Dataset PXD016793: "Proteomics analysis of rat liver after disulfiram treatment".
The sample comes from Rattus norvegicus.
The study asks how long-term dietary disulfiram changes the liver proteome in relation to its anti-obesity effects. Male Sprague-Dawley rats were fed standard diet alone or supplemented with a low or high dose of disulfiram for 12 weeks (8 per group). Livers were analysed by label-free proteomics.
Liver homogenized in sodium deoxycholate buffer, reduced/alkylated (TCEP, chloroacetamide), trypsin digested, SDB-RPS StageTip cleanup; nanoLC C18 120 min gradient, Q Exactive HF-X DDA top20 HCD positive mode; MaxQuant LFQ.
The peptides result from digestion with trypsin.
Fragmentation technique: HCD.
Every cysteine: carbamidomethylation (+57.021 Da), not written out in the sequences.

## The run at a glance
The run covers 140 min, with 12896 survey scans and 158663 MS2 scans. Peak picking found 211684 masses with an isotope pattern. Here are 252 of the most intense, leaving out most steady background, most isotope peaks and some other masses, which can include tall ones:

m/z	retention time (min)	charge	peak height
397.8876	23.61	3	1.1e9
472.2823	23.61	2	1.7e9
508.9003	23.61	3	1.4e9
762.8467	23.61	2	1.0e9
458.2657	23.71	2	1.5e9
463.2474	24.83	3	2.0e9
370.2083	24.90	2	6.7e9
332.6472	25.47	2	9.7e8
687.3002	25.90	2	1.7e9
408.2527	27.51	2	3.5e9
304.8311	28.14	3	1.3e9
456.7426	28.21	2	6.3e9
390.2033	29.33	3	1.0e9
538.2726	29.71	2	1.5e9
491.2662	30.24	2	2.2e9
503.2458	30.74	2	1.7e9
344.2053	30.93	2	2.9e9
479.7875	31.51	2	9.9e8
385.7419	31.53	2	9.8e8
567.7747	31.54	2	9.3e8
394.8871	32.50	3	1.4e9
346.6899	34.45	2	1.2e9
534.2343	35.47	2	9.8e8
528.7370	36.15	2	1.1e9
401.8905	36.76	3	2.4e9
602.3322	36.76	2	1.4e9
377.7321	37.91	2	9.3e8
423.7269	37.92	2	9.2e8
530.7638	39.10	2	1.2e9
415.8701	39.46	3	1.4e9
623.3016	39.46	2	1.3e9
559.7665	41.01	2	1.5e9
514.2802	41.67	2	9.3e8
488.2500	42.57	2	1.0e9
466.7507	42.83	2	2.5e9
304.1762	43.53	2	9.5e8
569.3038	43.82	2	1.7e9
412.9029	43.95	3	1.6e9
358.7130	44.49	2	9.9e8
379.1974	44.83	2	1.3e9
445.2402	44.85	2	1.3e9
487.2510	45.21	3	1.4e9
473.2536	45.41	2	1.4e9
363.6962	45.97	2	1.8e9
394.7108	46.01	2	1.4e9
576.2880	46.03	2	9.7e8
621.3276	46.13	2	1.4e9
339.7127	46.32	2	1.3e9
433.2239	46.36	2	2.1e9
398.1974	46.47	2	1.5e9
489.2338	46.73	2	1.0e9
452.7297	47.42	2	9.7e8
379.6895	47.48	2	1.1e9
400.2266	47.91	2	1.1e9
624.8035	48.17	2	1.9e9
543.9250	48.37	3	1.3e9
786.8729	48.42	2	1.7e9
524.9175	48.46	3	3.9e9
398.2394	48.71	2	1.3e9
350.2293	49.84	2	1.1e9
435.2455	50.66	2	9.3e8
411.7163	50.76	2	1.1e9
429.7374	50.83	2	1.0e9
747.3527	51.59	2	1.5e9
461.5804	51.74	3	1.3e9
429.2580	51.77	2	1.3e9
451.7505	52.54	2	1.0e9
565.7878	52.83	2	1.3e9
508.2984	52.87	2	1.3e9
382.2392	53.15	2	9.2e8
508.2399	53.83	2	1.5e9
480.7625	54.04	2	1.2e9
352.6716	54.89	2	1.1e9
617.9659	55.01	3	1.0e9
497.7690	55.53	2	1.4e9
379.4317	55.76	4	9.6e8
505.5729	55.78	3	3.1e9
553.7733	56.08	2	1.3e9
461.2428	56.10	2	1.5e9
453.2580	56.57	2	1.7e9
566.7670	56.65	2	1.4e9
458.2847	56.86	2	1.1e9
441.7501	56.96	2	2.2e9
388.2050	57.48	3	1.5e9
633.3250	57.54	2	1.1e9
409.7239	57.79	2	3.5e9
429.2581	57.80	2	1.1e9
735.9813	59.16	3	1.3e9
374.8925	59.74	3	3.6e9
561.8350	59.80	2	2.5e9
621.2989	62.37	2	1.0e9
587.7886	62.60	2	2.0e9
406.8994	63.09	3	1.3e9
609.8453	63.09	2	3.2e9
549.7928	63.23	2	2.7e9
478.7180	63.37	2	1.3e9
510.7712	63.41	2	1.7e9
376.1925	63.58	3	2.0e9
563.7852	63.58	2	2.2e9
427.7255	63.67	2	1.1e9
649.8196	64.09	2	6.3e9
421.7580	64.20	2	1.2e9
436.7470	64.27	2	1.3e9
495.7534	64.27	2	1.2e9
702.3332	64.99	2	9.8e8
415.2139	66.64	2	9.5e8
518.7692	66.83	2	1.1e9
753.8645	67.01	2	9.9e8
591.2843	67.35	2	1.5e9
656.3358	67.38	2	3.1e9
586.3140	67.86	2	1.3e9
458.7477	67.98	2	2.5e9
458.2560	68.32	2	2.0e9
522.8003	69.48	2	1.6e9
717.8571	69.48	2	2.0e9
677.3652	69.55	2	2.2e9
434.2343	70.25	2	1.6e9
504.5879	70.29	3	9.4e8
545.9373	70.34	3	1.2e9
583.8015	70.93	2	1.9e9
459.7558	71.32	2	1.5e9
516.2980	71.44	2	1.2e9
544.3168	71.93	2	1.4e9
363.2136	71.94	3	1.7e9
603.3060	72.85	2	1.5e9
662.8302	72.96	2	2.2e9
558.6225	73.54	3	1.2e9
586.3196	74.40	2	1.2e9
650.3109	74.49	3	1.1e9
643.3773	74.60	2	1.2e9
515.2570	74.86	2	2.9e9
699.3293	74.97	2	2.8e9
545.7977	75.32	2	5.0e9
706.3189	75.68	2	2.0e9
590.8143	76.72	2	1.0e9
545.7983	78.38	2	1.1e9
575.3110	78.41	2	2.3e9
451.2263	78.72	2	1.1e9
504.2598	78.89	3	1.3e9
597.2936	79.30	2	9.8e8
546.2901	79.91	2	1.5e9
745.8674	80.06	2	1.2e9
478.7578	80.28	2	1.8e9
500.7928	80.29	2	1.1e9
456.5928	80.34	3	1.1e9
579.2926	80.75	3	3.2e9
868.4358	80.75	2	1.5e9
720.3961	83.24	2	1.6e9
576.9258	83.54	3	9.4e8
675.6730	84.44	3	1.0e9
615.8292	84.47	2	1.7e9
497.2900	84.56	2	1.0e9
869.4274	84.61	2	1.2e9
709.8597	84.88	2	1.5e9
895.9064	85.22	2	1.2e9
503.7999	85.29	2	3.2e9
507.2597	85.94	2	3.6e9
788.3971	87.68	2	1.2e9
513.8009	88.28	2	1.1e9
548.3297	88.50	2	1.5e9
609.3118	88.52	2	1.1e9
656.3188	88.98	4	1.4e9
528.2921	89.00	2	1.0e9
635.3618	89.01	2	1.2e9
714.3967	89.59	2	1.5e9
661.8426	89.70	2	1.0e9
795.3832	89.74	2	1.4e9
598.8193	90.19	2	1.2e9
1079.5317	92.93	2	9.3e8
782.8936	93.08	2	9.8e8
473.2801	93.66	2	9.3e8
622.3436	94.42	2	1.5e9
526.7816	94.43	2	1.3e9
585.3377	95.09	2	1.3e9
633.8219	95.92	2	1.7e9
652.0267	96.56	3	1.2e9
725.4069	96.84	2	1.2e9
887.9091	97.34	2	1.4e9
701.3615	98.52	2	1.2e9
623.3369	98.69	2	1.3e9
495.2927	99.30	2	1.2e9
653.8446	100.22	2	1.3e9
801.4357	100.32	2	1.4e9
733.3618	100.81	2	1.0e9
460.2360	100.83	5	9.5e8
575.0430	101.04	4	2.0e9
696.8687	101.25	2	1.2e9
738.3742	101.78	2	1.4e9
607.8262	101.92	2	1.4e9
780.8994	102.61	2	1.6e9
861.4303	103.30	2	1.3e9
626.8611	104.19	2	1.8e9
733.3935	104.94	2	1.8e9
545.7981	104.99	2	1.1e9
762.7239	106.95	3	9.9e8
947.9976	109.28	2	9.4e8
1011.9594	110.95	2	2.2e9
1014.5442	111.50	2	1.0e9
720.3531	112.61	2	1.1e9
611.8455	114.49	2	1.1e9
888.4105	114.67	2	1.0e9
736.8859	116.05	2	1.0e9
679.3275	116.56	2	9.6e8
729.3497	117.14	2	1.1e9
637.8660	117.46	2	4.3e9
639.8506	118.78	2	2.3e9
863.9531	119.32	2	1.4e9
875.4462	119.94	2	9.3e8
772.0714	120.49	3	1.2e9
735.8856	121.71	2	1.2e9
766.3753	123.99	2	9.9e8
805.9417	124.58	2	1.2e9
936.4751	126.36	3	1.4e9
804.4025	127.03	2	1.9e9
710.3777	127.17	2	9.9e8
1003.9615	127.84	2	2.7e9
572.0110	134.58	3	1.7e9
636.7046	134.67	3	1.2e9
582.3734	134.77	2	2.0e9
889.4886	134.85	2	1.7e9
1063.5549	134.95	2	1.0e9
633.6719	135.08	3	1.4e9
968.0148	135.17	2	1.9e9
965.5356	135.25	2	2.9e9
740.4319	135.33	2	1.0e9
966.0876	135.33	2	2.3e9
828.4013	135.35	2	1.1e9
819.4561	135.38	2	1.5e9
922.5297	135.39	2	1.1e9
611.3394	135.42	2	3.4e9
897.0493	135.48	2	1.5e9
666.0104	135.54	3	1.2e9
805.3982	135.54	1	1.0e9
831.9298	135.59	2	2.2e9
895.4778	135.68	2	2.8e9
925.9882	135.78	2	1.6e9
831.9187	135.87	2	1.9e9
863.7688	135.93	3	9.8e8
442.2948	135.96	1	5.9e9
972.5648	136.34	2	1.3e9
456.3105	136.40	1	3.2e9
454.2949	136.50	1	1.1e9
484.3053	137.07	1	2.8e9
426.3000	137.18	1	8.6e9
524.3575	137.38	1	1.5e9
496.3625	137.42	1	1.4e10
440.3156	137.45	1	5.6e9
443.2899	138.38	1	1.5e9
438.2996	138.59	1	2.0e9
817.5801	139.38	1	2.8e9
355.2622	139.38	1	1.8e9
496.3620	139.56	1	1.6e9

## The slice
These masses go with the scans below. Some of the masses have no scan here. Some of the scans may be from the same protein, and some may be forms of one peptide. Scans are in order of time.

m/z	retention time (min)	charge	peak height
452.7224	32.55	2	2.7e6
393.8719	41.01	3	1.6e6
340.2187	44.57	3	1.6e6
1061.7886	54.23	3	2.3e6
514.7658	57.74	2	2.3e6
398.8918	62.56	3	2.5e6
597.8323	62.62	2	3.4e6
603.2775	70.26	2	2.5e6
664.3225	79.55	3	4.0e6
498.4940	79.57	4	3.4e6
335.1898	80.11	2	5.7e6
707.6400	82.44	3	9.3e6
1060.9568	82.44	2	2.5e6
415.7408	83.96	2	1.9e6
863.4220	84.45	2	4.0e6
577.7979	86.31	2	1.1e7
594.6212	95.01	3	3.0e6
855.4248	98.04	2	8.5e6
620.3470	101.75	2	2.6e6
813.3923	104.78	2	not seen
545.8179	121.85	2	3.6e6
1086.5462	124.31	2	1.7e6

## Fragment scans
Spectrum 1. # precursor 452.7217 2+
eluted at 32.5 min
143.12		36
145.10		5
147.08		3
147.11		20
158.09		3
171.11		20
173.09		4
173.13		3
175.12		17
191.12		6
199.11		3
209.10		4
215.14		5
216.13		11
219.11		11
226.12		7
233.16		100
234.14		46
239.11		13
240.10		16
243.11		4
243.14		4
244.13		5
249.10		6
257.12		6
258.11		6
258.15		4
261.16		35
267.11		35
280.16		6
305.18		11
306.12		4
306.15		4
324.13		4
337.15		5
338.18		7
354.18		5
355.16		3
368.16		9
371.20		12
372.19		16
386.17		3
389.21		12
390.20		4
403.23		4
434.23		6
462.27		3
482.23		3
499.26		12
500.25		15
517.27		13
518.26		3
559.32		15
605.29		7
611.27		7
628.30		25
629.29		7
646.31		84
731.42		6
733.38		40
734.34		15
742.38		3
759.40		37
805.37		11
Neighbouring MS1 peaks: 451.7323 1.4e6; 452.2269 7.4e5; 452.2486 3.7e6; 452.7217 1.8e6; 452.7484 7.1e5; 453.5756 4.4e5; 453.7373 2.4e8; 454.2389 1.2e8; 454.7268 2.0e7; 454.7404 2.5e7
Matched peaks: 143.12 (a2+), 158.09 (y1-NH3+), 171.11 (b2+), 175.12 (y1+), 403.23 (y3+), 500.25 (y4-H2O+), 518.26 (y4+), 605.29 (y5+), 805.37 (y7+)
Best candidate: VAESDLDR
Conf.: near certain, 99%
Source protein: RCG51066 (Elmod2, A6IYF4)

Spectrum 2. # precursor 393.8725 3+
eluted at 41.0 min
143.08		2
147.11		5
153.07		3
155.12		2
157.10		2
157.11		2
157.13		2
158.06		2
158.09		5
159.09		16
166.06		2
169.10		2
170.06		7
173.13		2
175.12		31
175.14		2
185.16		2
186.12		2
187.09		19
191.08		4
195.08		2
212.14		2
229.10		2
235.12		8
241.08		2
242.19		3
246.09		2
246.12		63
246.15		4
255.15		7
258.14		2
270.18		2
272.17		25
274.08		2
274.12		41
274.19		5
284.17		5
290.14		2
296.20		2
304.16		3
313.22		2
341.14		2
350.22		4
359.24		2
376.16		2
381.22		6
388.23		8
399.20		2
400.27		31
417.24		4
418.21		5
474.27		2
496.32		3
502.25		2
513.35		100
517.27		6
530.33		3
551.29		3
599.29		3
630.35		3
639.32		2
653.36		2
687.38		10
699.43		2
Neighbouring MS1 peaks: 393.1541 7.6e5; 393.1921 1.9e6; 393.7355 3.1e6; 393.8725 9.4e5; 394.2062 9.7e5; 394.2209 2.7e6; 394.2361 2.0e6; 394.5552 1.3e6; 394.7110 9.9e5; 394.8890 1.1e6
Matched peaks: none made
Best candidate: no peptide assigned

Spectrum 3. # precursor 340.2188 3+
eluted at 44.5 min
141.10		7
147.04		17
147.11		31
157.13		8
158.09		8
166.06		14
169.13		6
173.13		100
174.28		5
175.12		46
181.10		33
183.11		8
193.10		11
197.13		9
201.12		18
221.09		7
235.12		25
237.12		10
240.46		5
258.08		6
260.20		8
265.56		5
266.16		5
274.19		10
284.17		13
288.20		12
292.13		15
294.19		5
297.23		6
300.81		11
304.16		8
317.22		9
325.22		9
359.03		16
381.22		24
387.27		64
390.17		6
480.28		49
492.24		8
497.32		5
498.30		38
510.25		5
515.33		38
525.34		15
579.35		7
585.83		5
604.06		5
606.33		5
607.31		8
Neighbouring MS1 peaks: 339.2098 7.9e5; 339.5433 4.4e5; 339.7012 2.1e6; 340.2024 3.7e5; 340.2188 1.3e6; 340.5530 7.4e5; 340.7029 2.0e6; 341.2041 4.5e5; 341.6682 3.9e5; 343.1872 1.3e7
Matched peaks: 147.11 (y1+), 173.13 (a2+), 183.11 (b2-H2O+), 201.12 (b2+), 266.16 (y2-H2O+), 284.17 (y2+), 325.22 (int KPV), 381.22 (y3+), 525.34 (b5+)
Best candidate: SLKPVLPHK
Conf.: likely, 70%
Source protein: DNA ligase (Lig3, A6HHE1), if the peptide is right

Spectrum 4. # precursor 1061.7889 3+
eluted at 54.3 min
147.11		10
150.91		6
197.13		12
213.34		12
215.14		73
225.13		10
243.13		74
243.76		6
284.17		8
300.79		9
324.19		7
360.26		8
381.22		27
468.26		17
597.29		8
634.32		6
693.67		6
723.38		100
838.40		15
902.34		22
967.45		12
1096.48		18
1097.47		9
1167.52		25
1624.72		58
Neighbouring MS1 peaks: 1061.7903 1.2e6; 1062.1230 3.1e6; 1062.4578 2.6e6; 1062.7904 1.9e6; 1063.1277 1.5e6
Matched peaks: 147.11 (y1+), 215.14 (a2+), 225.13 (b2-H2O+), 243.13 (b2+), 284.17 (y2+), 324.19 (b3-H2O+), 381.22 (y3+), 468.26 (y4+), 597.29 (b6-H2O+), 723.38 (y7+), 838.40 (y8+), 967.45 (y9+), 1096.48 (y10+), 1167.52 (y11+), 1624.72 (y16+)
Best candidate: ELVGDTGSQEGDNEQPSGSEAEEDPSASPHK
Conf.: very likely, 90%
Source protein: Small integral membrane protein 13 (Smim13, D3ZR35)

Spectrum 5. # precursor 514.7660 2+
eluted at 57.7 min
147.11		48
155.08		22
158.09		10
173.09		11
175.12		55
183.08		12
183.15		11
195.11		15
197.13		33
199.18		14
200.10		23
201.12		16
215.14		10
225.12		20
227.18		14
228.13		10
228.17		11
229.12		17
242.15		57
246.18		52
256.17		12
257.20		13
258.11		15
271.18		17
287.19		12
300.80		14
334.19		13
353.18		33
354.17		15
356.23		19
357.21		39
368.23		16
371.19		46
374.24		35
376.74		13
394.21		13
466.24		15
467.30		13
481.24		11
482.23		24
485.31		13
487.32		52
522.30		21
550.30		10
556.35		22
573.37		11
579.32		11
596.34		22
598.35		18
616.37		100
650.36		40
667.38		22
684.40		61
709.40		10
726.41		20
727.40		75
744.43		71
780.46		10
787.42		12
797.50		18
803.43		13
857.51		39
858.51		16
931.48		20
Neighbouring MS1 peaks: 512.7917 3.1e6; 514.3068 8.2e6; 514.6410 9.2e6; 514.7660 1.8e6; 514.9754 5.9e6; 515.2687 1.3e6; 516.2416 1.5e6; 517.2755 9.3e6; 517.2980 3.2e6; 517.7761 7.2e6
Matched peaks: 155.08 (b2+), 158.09 (y1-NH3+), 175.12 (y1+), 394.21 (y6++), 466.24 (y8++), 522.30 (y4+), 650.36 (y5+), 787.42 (y6+), 931.48 (y8+)
Best candidate: PGSHQTVFR
Conf.: very likely, 90%
Source protein: Cytochrome P450 2J4 (CYP2J4, Q9QXF7)

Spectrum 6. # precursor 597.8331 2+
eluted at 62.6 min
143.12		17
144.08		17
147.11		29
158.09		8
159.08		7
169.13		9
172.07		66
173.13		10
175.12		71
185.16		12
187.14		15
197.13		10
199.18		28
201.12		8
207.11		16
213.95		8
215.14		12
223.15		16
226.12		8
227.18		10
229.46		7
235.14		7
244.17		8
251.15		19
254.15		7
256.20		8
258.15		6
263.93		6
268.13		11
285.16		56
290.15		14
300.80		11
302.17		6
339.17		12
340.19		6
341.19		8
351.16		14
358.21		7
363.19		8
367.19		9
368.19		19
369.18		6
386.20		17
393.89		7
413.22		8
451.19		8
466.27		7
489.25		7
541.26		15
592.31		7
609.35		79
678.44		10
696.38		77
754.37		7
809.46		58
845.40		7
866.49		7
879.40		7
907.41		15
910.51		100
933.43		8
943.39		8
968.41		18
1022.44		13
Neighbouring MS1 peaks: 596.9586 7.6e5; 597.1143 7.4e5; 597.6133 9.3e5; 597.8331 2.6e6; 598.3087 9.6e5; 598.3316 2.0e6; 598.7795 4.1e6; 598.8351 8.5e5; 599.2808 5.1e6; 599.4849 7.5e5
Matched peaks: 144.08 (a2+), 158.09 (y1-NH3+), 169.13 (int PV-CO), 172.07 (b2+), 173.13 (int LS-CO), 175.12 (y1+), 187.14 (int LT-CO), 197.13 (int PV), 201.12 (int LS), 215.14 (int LT), 268.13 (b3-NH3+), 285.16 (b3+), 358.21 (a4+), 368.19 (b4-H2O+), 369.18 (b4-NH3+), 386.20 (b4+), 413.22 (y3+), 592.31 (y5-NH3+), 609.35 (y5+), 696.38 (y6+), 809.46 (y7+), 910.51 (y8+)
Best candidate: NGLTLSPVTHR
Conf.: near certain, 99%
Source protein: Cytochrome P450 2J4 (CYP2J4, Q9QXF7)

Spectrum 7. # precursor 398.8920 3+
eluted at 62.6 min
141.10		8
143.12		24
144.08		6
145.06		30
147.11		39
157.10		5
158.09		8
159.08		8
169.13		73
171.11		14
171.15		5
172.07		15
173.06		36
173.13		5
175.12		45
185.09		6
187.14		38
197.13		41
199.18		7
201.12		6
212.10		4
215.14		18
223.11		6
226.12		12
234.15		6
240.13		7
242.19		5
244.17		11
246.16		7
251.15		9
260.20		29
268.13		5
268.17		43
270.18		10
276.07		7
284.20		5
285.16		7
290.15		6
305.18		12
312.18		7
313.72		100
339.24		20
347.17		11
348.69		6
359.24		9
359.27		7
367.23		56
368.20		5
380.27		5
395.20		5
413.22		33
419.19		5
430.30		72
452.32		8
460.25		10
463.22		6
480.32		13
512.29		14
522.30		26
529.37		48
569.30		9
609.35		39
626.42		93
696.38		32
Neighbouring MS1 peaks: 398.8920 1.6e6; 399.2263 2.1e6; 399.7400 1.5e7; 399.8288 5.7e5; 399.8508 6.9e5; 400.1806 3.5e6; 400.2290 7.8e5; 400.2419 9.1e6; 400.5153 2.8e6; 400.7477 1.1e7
Same neutral mass as scan 6, at another charge and at about the same time. The peaks in common include that scan's b2+, b3+, y1+, y3+, y5+ and y6+.
Matched peaks: 144.08 (a2+), 158.09 (y1-NH3+), 172.07 (b2+), 175.12 (y1+), 268.13 (b3-NH3+), 285.16 (b3+), 305.18 (y5++), 312.18 (y2+), 348.69 (y6++), 368.20 (b4-H2O+), 413.22 (y3+), 512.29 (y4+), 609.35 (y5+), 696.38 (y6+)
Best candidate: NGLTLSPVTHR
Conf.: near certain, 99%
Source protein: Cytochrome P450 2J4 (CYP2J4, Q9QXF7)

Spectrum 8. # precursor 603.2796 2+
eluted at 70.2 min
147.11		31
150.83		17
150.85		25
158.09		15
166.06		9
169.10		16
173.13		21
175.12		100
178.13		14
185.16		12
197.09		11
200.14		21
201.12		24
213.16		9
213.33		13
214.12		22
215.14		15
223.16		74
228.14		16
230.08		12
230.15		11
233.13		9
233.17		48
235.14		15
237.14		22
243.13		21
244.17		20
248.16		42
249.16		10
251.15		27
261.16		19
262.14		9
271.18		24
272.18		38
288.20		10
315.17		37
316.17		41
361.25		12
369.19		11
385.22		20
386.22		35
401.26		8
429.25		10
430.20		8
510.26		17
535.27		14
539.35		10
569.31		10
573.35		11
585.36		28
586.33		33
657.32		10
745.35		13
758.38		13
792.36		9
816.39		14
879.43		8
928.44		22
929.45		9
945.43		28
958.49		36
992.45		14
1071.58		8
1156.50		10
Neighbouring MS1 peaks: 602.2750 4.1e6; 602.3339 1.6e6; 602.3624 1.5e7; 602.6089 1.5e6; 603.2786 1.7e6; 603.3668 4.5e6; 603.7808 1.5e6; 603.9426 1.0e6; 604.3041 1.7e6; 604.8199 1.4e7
Matched peaks: 147.11 (y1+), 197.09 (b2-NH3+), 214.12 (b2+), 262.14 (y2+), 510.26 (y4+), 657.32 (y5+), 758.38 (y6+), 928.44 (y8-CH4SO+), 992.45 (y8+)
Best candidate: VNSM[Oxidation]TFTFDK
Conf.: very likely, 90%
Source protein: Nodal modulator 1 (Nomo1, D3ZSA9)

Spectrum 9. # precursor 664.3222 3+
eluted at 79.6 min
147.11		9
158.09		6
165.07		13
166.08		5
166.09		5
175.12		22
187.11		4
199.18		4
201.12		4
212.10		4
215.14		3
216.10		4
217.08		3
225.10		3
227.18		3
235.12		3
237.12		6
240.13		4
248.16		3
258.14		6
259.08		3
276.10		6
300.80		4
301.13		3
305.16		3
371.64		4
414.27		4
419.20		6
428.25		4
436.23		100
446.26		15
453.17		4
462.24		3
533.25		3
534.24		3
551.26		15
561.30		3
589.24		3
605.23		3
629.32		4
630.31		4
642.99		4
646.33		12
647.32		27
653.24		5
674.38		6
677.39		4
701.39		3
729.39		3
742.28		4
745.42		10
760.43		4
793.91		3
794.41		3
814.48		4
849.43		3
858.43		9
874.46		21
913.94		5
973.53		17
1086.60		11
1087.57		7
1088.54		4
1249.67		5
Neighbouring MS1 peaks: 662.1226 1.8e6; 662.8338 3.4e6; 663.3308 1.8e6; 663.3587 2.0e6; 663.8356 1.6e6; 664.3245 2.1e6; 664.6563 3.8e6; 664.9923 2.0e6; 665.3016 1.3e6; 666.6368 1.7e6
Matched peaks: 147.11 (y1+), 212.10 (b2-CH4SO+), 258.14 (y2-H2O+), 259.08 (b2-NH3+), 276.10 (b2+), 371.64 (b6++), 453.17 (b7++), 561.30 (y4+), 605.23 (b5+), 642.99 (precursor-CH4SO+++), 674.38 (y5+), 729.39 (y12++), 742.28 (b6+), 745.42 (y6+), 793.91 (y13++), 794.41 (y13++ M+1), 849.43 (y14-H2O++), 858.43 (y14++), 874.46 (y7+), 913.94 (y15-NH3++), 973.53 (y8+), 1086.60 (y9+), 1249.67 (y10+)
Best candidate: M[Oxidation]QEEAHYLVEAIREEK
Conf.: near certain, 99%
Source protein: Cytochrome P450 2J4 (CYP2J4, Q9QXF7)

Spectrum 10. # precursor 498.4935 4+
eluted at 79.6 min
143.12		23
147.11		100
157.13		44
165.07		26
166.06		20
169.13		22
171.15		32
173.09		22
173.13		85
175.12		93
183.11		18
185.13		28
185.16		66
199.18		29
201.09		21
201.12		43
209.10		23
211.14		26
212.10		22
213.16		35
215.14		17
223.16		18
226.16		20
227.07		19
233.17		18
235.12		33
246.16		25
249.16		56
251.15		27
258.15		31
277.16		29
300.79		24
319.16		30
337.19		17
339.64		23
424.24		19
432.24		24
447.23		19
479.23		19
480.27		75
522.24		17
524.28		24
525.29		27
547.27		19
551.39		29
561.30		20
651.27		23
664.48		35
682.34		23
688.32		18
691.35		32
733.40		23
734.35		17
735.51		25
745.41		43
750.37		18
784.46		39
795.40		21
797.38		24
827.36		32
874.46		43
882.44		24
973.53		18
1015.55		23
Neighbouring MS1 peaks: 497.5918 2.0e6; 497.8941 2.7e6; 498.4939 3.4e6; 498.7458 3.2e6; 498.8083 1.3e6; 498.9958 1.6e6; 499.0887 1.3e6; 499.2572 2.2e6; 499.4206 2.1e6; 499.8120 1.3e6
Same neutral mass as scan 9, at another charge and at about the same time. The peaks in common include that scan's y1+, y4+, y6+, y7+ and y8+.
Matched peaks: 147.11 (y1+), 212.10 (b2-CH4SO+), 258.15 (y2-H2O+), 561.30 (y4+), 745.41 (y6+), 874.46 (y7+), 973.53 (y8+)
Best candidate: M[Oxidation]QEEAHYLVEAIREEK
Conf.: very likely, 90%
Source protein: Cytochrome P450 2J4 (CYP2J4, Q9QXF7)

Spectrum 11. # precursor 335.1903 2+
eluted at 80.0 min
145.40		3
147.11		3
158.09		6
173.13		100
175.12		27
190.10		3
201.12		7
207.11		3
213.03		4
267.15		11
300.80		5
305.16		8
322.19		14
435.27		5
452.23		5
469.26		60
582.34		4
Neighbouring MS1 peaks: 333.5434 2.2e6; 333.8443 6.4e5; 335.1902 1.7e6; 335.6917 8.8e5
Matched peaks: none made
Best candidate: no confident match

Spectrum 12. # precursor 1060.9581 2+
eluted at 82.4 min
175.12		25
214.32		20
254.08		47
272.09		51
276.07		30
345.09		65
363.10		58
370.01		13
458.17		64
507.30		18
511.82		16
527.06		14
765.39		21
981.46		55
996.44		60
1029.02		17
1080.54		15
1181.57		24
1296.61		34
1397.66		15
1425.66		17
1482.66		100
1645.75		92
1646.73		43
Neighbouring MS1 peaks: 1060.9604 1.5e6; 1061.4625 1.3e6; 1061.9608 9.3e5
Matched peaks: 175.12 (y1+), 276.07 (b2+), 345.09 (b3-H2O+), 363.10 (b3+), 458.17 (b4-H2O+), 507.30 (y4+), 765.39 (y6+), 981.46 (y8+), 1080.54 (y9+), 1181.57 (y10+), 1296.61 (y11+), 1425.66 (y12+), 1482.66 (y13+), 1645.75 (y14+)
Best candidate: DCSIYGEDTVTDEEGKFR
Conf.: near certain, 99%
Source protein: Nodal modulator 1 (Nomo1, D3ZSA9)

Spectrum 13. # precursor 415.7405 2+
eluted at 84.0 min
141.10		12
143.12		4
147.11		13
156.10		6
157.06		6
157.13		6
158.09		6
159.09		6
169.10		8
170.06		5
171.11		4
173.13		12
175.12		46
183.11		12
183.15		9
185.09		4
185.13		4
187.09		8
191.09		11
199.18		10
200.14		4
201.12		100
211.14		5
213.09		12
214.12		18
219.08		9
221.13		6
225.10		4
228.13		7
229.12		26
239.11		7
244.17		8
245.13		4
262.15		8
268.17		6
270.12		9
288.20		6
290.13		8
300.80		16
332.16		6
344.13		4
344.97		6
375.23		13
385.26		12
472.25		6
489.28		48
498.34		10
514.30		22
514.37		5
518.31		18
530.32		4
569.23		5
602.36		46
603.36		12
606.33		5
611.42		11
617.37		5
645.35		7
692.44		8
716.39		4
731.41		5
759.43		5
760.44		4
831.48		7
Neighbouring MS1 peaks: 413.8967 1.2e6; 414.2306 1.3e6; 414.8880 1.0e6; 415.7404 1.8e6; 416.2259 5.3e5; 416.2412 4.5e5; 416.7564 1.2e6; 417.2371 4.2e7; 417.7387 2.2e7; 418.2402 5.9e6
Matched peaks: 158.09 (y1-NH3+), 175.12 (y1+), 200.14 (int LN-CO), 201.12 (a2+), 228.13 (int LN), 229.12 (b2+), 245.13 (y2-NH3+), 262.15 (y2+), 375.23 (y3+), 472.25 (y4-NH3+), 489.28 (y4+), 602.36 (y5+)
Best candidate: DLLNLSR
Conf.: very likely, 85%
Source protein: Proline-serine-threonine phosphatase-interacting protein 2 (Pstpip2, A6KMX0)

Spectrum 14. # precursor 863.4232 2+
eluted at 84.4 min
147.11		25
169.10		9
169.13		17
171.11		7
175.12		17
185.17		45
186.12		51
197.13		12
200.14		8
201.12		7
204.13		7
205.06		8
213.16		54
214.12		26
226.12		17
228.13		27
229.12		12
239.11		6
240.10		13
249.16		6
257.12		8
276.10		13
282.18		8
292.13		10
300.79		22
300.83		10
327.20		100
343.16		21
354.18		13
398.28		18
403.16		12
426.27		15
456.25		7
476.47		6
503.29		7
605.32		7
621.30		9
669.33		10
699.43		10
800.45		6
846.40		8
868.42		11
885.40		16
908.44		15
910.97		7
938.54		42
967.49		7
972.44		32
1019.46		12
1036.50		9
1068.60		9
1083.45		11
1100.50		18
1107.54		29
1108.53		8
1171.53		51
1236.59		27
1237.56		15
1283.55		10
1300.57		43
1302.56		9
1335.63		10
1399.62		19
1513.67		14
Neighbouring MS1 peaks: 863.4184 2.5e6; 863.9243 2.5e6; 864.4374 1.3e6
Matched peaks: 147.11 (y1+), 185.17 (a2+), 186.12 (int NV-CO), 200.14 (int LN-CO), 201.12 (int VE-CO), 213.16 (b2+), 214.12 (int NV), 228.13 (int LN), 229.12 (int VE), 327.20 (b3+), 343.16 (int NVE), 398.28 (a4+), 426.27 (b4+), 456.25 (int LNVE), 605.32 (y5-CH4SO+), 669.33 (y5+), 885.40 (y7+), 908.44 (y8-CH4SO+), 972.44 (y8+), 1036.50 (y9-CH4SO+), 1083.45 (y9-NH3+), 1100.50 (y9+), 1107.54 (y10-CH4SO+), 1171.53 (y10+), 1283.55 (y11-NH3+), 1300.57 (y11+), 1399.62 (y12+), 1513.67 (y13+)
Best candidate: VLNVEAQSTDEM[Oxidation]FVK
Conf.: near certain, 99%
Source protein: Leukocyte surface antigen CD47 (Cd47, P97829)

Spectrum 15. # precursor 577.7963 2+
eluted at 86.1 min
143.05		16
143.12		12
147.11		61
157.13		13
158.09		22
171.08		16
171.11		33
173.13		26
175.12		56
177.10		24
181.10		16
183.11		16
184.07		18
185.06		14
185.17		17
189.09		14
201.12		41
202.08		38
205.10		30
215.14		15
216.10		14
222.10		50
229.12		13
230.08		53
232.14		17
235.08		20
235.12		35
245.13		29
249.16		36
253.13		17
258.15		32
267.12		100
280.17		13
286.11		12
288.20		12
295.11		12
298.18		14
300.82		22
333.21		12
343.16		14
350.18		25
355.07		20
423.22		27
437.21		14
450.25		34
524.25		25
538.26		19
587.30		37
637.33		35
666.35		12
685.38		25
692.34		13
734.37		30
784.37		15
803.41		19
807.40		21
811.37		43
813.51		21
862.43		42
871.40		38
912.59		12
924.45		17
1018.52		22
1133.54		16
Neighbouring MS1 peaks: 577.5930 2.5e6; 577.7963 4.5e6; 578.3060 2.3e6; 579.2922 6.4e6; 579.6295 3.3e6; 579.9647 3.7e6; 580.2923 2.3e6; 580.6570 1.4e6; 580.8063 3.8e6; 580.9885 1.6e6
Matched peaks: 143.12 (a2+), 171.11 (b2+), 235.12 (y2-H2O+), 253.13 (y2+), 350.18 (y3+), 437.21 (y4+), 524.25 (y5+), 637.33 (y6+), 784.37 (y7+), 807.40 (y8-CH4SO+), 871.40 (y8+)
Best candidate: LGLSM[Oxidation]LSSPHP
Conf.: very likely, 90%
Source protein: Transmembrane protein 14C (Tmem14c, F7FLK4)
Apparently also in the isolation window: MYSTDDGVQFHAFGR, charge 3, m/z 577.59; its peaks: 175.12 (y1+), 232.14 (y2+), 295.11 (b2+), 450.25 (y4+), 587.30 (y5+), 862.43 (y7+), 1018.52 (y9+), 1133.54 (y10+)

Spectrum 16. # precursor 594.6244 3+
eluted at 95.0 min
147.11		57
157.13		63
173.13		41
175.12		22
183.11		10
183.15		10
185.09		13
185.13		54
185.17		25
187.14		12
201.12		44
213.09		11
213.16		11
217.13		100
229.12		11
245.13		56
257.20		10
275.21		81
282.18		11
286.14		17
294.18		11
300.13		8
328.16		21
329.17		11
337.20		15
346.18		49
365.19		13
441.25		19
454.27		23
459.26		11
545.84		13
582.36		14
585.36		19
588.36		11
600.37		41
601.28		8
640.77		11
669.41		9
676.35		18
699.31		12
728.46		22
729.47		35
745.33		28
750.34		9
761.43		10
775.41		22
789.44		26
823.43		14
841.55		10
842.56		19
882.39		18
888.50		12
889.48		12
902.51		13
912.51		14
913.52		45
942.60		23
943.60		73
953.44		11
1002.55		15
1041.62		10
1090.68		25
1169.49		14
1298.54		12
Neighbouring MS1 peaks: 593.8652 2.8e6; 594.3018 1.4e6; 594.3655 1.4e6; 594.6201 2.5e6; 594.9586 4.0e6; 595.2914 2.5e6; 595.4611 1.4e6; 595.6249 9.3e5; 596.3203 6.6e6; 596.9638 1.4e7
Matched peaks: 147.11 (y1+), 157.13 (a2+), 185.13 (b2+), 294.18 (y2+), 601.28 (y4+), 640.77 (y11-H2O++), 699.31 (y12++), 745.33 (y6+), 882.39 (y7+), 953.44 (y8+), 1169.49 (y10+), 1298.54 (y11+)
Best candidate: ALVTVETDAHGSFCFK
Conf.: near certain, 98%
Source protein: Nodal modulator 1 (Nomo1, D3ZSA9)

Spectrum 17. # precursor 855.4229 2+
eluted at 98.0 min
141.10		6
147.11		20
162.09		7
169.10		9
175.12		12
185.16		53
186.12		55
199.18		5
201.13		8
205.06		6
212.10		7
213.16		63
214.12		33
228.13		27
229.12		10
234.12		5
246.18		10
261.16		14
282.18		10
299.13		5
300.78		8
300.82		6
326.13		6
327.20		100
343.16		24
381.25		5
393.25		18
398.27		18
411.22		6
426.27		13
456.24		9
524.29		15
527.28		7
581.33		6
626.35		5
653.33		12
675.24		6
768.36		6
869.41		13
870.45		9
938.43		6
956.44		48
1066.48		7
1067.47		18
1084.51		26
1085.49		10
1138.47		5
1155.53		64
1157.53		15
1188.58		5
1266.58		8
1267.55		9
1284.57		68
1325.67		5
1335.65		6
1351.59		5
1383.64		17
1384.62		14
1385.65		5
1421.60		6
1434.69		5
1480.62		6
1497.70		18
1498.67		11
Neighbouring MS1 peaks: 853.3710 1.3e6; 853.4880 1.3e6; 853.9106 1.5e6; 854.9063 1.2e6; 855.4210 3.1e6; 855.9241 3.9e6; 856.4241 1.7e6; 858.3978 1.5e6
Against scan 14, the neutral mass is about 16.00 Da lighter. The peaks in common include that scan's b2+, b3+, b4+ and y1+. Shifted by that mass: scan 14's y5+ to 653.33, y7+ to 869.41, y8+ to 956.44, y9+ to 1084.51, y10+ to 1155.53.
Matched peaks: 147.11 (y1+), 185.16 (a2+), 186.12 (int NV-CO), 201.13 (int VE-CO), 213.16 (b2+), 214.12 (int NV), 228.13 (int LN), 229.12 (int VE), 246.18 (y2+), 327.20 (b3+), 343.16 (int NVE), 393.25 (y3+), 398.27 (a4+), 426.27 (b4+), 456.24 (int LNVE), 524.29 (y4+), 626.35 (b6+), 653.33 (y5+), 768.36 (y6+), 869.41 (y7+), 938.43 (y8-H2O+), 956.44 (y8+), 1066.48 (y9-H2O+), 1067.47 (y9-NH3+), 1084.51 (y9+), 1155.53 (y10+), 1267.55 (y11-NH3+), 1284.57 (y11+), 1383.64 (y12+), 1497.70 (y13+)
Best candidate: VLNVEAQSTDEMFVK
Conf.: near certain, 99%
Source protein: Leukocyte surface antigen CD47 (Cd47, P97829)

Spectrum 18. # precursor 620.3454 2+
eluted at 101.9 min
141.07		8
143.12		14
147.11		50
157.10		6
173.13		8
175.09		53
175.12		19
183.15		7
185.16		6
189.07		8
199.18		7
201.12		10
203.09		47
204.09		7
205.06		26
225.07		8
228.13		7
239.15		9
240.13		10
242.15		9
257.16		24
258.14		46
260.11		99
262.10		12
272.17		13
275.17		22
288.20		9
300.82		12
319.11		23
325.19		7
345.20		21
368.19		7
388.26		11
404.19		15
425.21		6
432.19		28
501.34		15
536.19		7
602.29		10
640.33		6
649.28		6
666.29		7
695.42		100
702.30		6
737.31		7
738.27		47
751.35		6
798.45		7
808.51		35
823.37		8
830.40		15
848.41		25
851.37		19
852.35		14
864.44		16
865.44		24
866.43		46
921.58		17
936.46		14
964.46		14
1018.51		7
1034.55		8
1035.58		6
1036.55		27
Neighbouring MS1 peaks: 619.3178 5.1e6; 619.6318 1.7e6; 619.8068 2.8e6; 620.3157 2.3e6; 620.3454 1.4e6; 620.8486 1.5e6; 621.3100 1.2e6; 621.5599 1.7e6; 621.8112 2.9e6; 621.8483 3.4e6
Matched peaks: 141.07 (b2-CH4SO+), 175.12 (y1+), 205.06 (b2+), 272.17 (y2+), 319.11 (b3+), 325.19 (int PLN), 368.19 (b4-CH4SO+), 404.19 (a4+), 432.19 (b4+), 695.42 (y6+), 808.51 (y7+), 921.58 (y8+)
Best candidate: M[Oxidation]GNIIPLNVPR
Conf.: near certain, 99%
Source protein: Cytochrome P450 2J4 (CYP2J4, Q9QXF7)

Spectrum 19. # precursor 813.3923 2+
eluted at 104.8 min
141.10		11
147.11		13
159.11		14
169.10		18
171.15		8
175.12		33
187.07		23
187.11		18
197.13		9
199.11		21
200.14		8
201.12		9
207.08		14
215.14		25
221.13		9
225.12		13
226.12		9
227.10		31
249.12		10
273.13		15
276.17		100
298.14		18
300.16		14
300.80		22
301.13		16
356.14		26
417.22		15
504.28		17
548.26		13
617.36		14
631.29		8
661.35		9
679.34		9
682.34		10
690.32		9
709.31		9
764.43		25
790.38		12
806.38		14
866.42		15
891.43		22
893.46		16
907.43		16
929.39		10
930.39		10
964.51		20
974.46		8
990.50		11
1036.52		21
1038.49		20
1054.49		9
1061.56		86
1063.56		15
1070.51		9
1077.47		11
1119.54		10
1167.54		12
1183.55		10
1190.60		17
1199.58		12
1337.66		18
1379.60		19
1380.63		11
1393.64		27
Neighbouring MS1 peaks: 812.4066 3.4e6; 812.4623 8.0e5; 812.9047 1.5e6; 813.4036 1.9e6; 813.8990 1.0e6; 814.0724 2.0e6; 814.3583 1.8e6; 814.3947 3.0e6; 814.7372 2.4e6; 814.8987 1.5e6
Matched peaks: none made
Best candidate: not identified
Some peaks fit a peptide that may have been co-isolated: M[Oxidation]SPEEFTEIMNQR, charge 2, m/z 814.35; its peaks: 175.12 (y1+), 417.22 (y3+), 548.26 (y4+), 790.38 (y6+), 891.43 (y7+), 1167.54 (y9+), 1393.64 (y11+)

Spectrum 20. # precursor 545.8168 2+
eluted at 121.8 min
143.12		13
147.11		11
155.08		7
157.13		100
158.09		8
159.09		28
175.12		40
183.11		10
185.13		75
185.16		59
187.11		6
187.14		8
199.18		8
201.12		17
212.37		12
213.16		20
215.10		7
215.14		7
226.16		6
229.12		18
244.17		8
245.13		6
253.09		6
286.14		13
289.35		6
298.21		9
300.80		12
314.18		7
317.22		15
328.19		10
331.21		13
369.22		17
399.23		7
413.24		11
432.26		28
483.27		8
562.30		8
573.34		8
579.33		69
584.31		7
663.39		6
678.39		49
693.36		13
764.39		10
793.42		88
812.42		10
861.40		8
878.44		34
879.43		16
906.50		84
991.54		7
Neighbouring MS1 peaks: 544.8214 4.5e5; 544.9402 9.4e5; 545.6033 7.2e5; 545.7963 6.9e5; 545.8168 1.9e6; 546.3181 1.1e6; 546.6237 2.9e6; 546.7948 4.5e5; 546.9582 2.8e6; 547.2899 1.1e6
Matched peaks: 157.13 (a2+), 158.09 (y1-NH3+), 175.12 (y1+), 185.13 (b2+), 187.11 (int DV-CO), 201.12 (int LD-CO), 215.10 (int DV), 229.12 (int LD), 298.21 (b3+), 314.18 (y3-NH3+), 328.19 (int LDV), 331.21 (y3+), 413.24 (b4+), 432.26 (y4+), 562.30 (y5-NH3+), 579.33 (y5+), 678.39 (y6+), 793.42 (y7+), 906.50 (y8+)
Best candidate: ALLDVFTGVR
Conf.: near certain, 99%
Source protein: DNA ligase (Lig3, A6HHE1)
Apparently also in the isolation window: TALTYYLDITNPPR, charge 3, m/z 546.62; its peaks: 369.22 (y3+), 483.27 (y4+), 584.31 (y5+), 812.42 (y7+)

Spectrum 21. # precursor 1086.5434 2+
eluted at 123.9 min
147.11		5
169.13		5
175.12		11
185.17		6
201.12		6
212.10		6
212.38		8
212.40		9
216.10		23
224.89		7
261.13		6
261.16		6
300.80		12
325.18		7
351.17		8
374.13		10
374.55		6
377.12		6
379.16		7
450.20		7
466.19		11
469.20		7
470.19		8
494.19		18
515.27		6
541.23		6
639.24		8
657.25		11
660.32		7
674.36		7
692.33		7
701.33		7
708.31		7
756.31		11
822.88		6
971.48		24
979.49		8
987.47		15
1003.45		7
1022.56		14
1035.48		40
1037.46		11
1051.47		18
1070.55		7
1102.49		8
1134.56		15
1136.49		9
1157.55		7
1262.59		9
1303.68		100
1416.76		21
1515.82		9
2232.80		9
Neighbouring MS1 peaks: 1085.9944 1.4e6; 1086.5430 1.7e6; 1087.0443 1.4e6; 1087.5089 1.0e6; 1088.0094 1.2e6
Matched peaks: 147.11 (y1+), 216.10 (b2+), 351.17 (a3+), 379.16 (b3+), 466.19 (a4+), 494.19 (b4+), 541.23 (int YDYV), 639.24 (b5-H2O+), 657.25 (b5+), 674.36 (y6+), 756.31 (b6+), 979.49 (y9+), 1262.59 (b11-H2O+), 1303.68 (y12+), 1416.76 (y13+), 1515.82 (y14+)
Best candidate: SQYDYVLPQVSFAAVGYHK
Conf.: near certain, 99%
Source protein: Nodal modulator 1 (Nomo1, D3ZSA9)

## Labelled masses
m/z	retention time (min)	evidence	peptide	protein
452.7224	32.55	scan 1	VAESDLDR	Elmod2
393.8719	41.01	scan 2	unassigned	-
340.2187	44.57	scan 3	SLKPVLPHK (uncertain)	Lig3, if the peptide is right
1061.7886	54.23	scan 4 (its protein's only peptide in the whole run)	ELVGDTGSQEGDNEQPSGSEAEEDPSASPHK	Smim13 (rests on one peptide)
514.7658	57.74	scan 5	PGSHQTVFR	CYP2J4
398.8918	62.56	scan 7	NGLTLSPVTHR	CYP2J4
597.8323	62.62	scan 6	NGLTLSPVTHR	CYP2J4
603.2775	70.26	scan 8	VNSM[Oxidation]TFTFDK	Nomo1
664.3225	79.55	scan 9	M[Oxidation]QEEAHYLVEAIREEK	CYP2J4
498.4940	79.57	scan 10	M[Oxidation]QEEAHYLVEAIREEK	CYP2J4
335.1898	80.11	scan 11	unassigned	-
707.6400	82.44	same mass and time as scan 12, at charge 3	DCSIYGEDTVTDEEGKFR	Nomo1
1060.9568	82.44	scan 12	DCSIYGEDTVTDEEGKFR	Nomo1
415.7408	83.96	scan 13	DLLNLSR	Pstpip2
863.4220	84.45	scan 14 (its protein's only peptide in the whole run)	VLNVEAQSTDEM[Oxidation]FVK	Cd47 (rests on one peptide)
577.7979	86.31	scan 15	LGLSM[Oxidation]LSSPHP	Tmem14c
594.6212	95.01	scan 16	ALVTVETDAHGSFCFK	Nomo1
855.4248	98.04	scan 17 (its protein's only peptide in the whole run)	VLNVEAQSTDEMFVK	Cd47 (rests on one peptide)
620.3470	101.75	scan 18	M[Oxidation]GNIIPLNVPR	CYP2J4
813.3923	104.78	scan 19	unassigned	-
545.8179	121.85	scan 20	ALLDVFTGVR	Lig3
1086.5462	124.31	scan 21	SQYDYVLPQVSFAAVGYHK	Nomo1

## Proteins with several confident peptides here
- Scans 5, 6, 7, 9, 10 and 18: 4 peptides of Cytochrome P450 2J4 (CYP2J4, Q9QXF7). These scans cover residues 159-174, 241-249, 371-381 and 484-494 of its 501 residues.
- Scans 8, 12, 16 and 21: 4 peptides of Nodal modulator 1 (Nomo1, D3ZSA9). These scans cover residues 433-448, 532-541, 979-996 and 1113-1131 of its 1230 residues.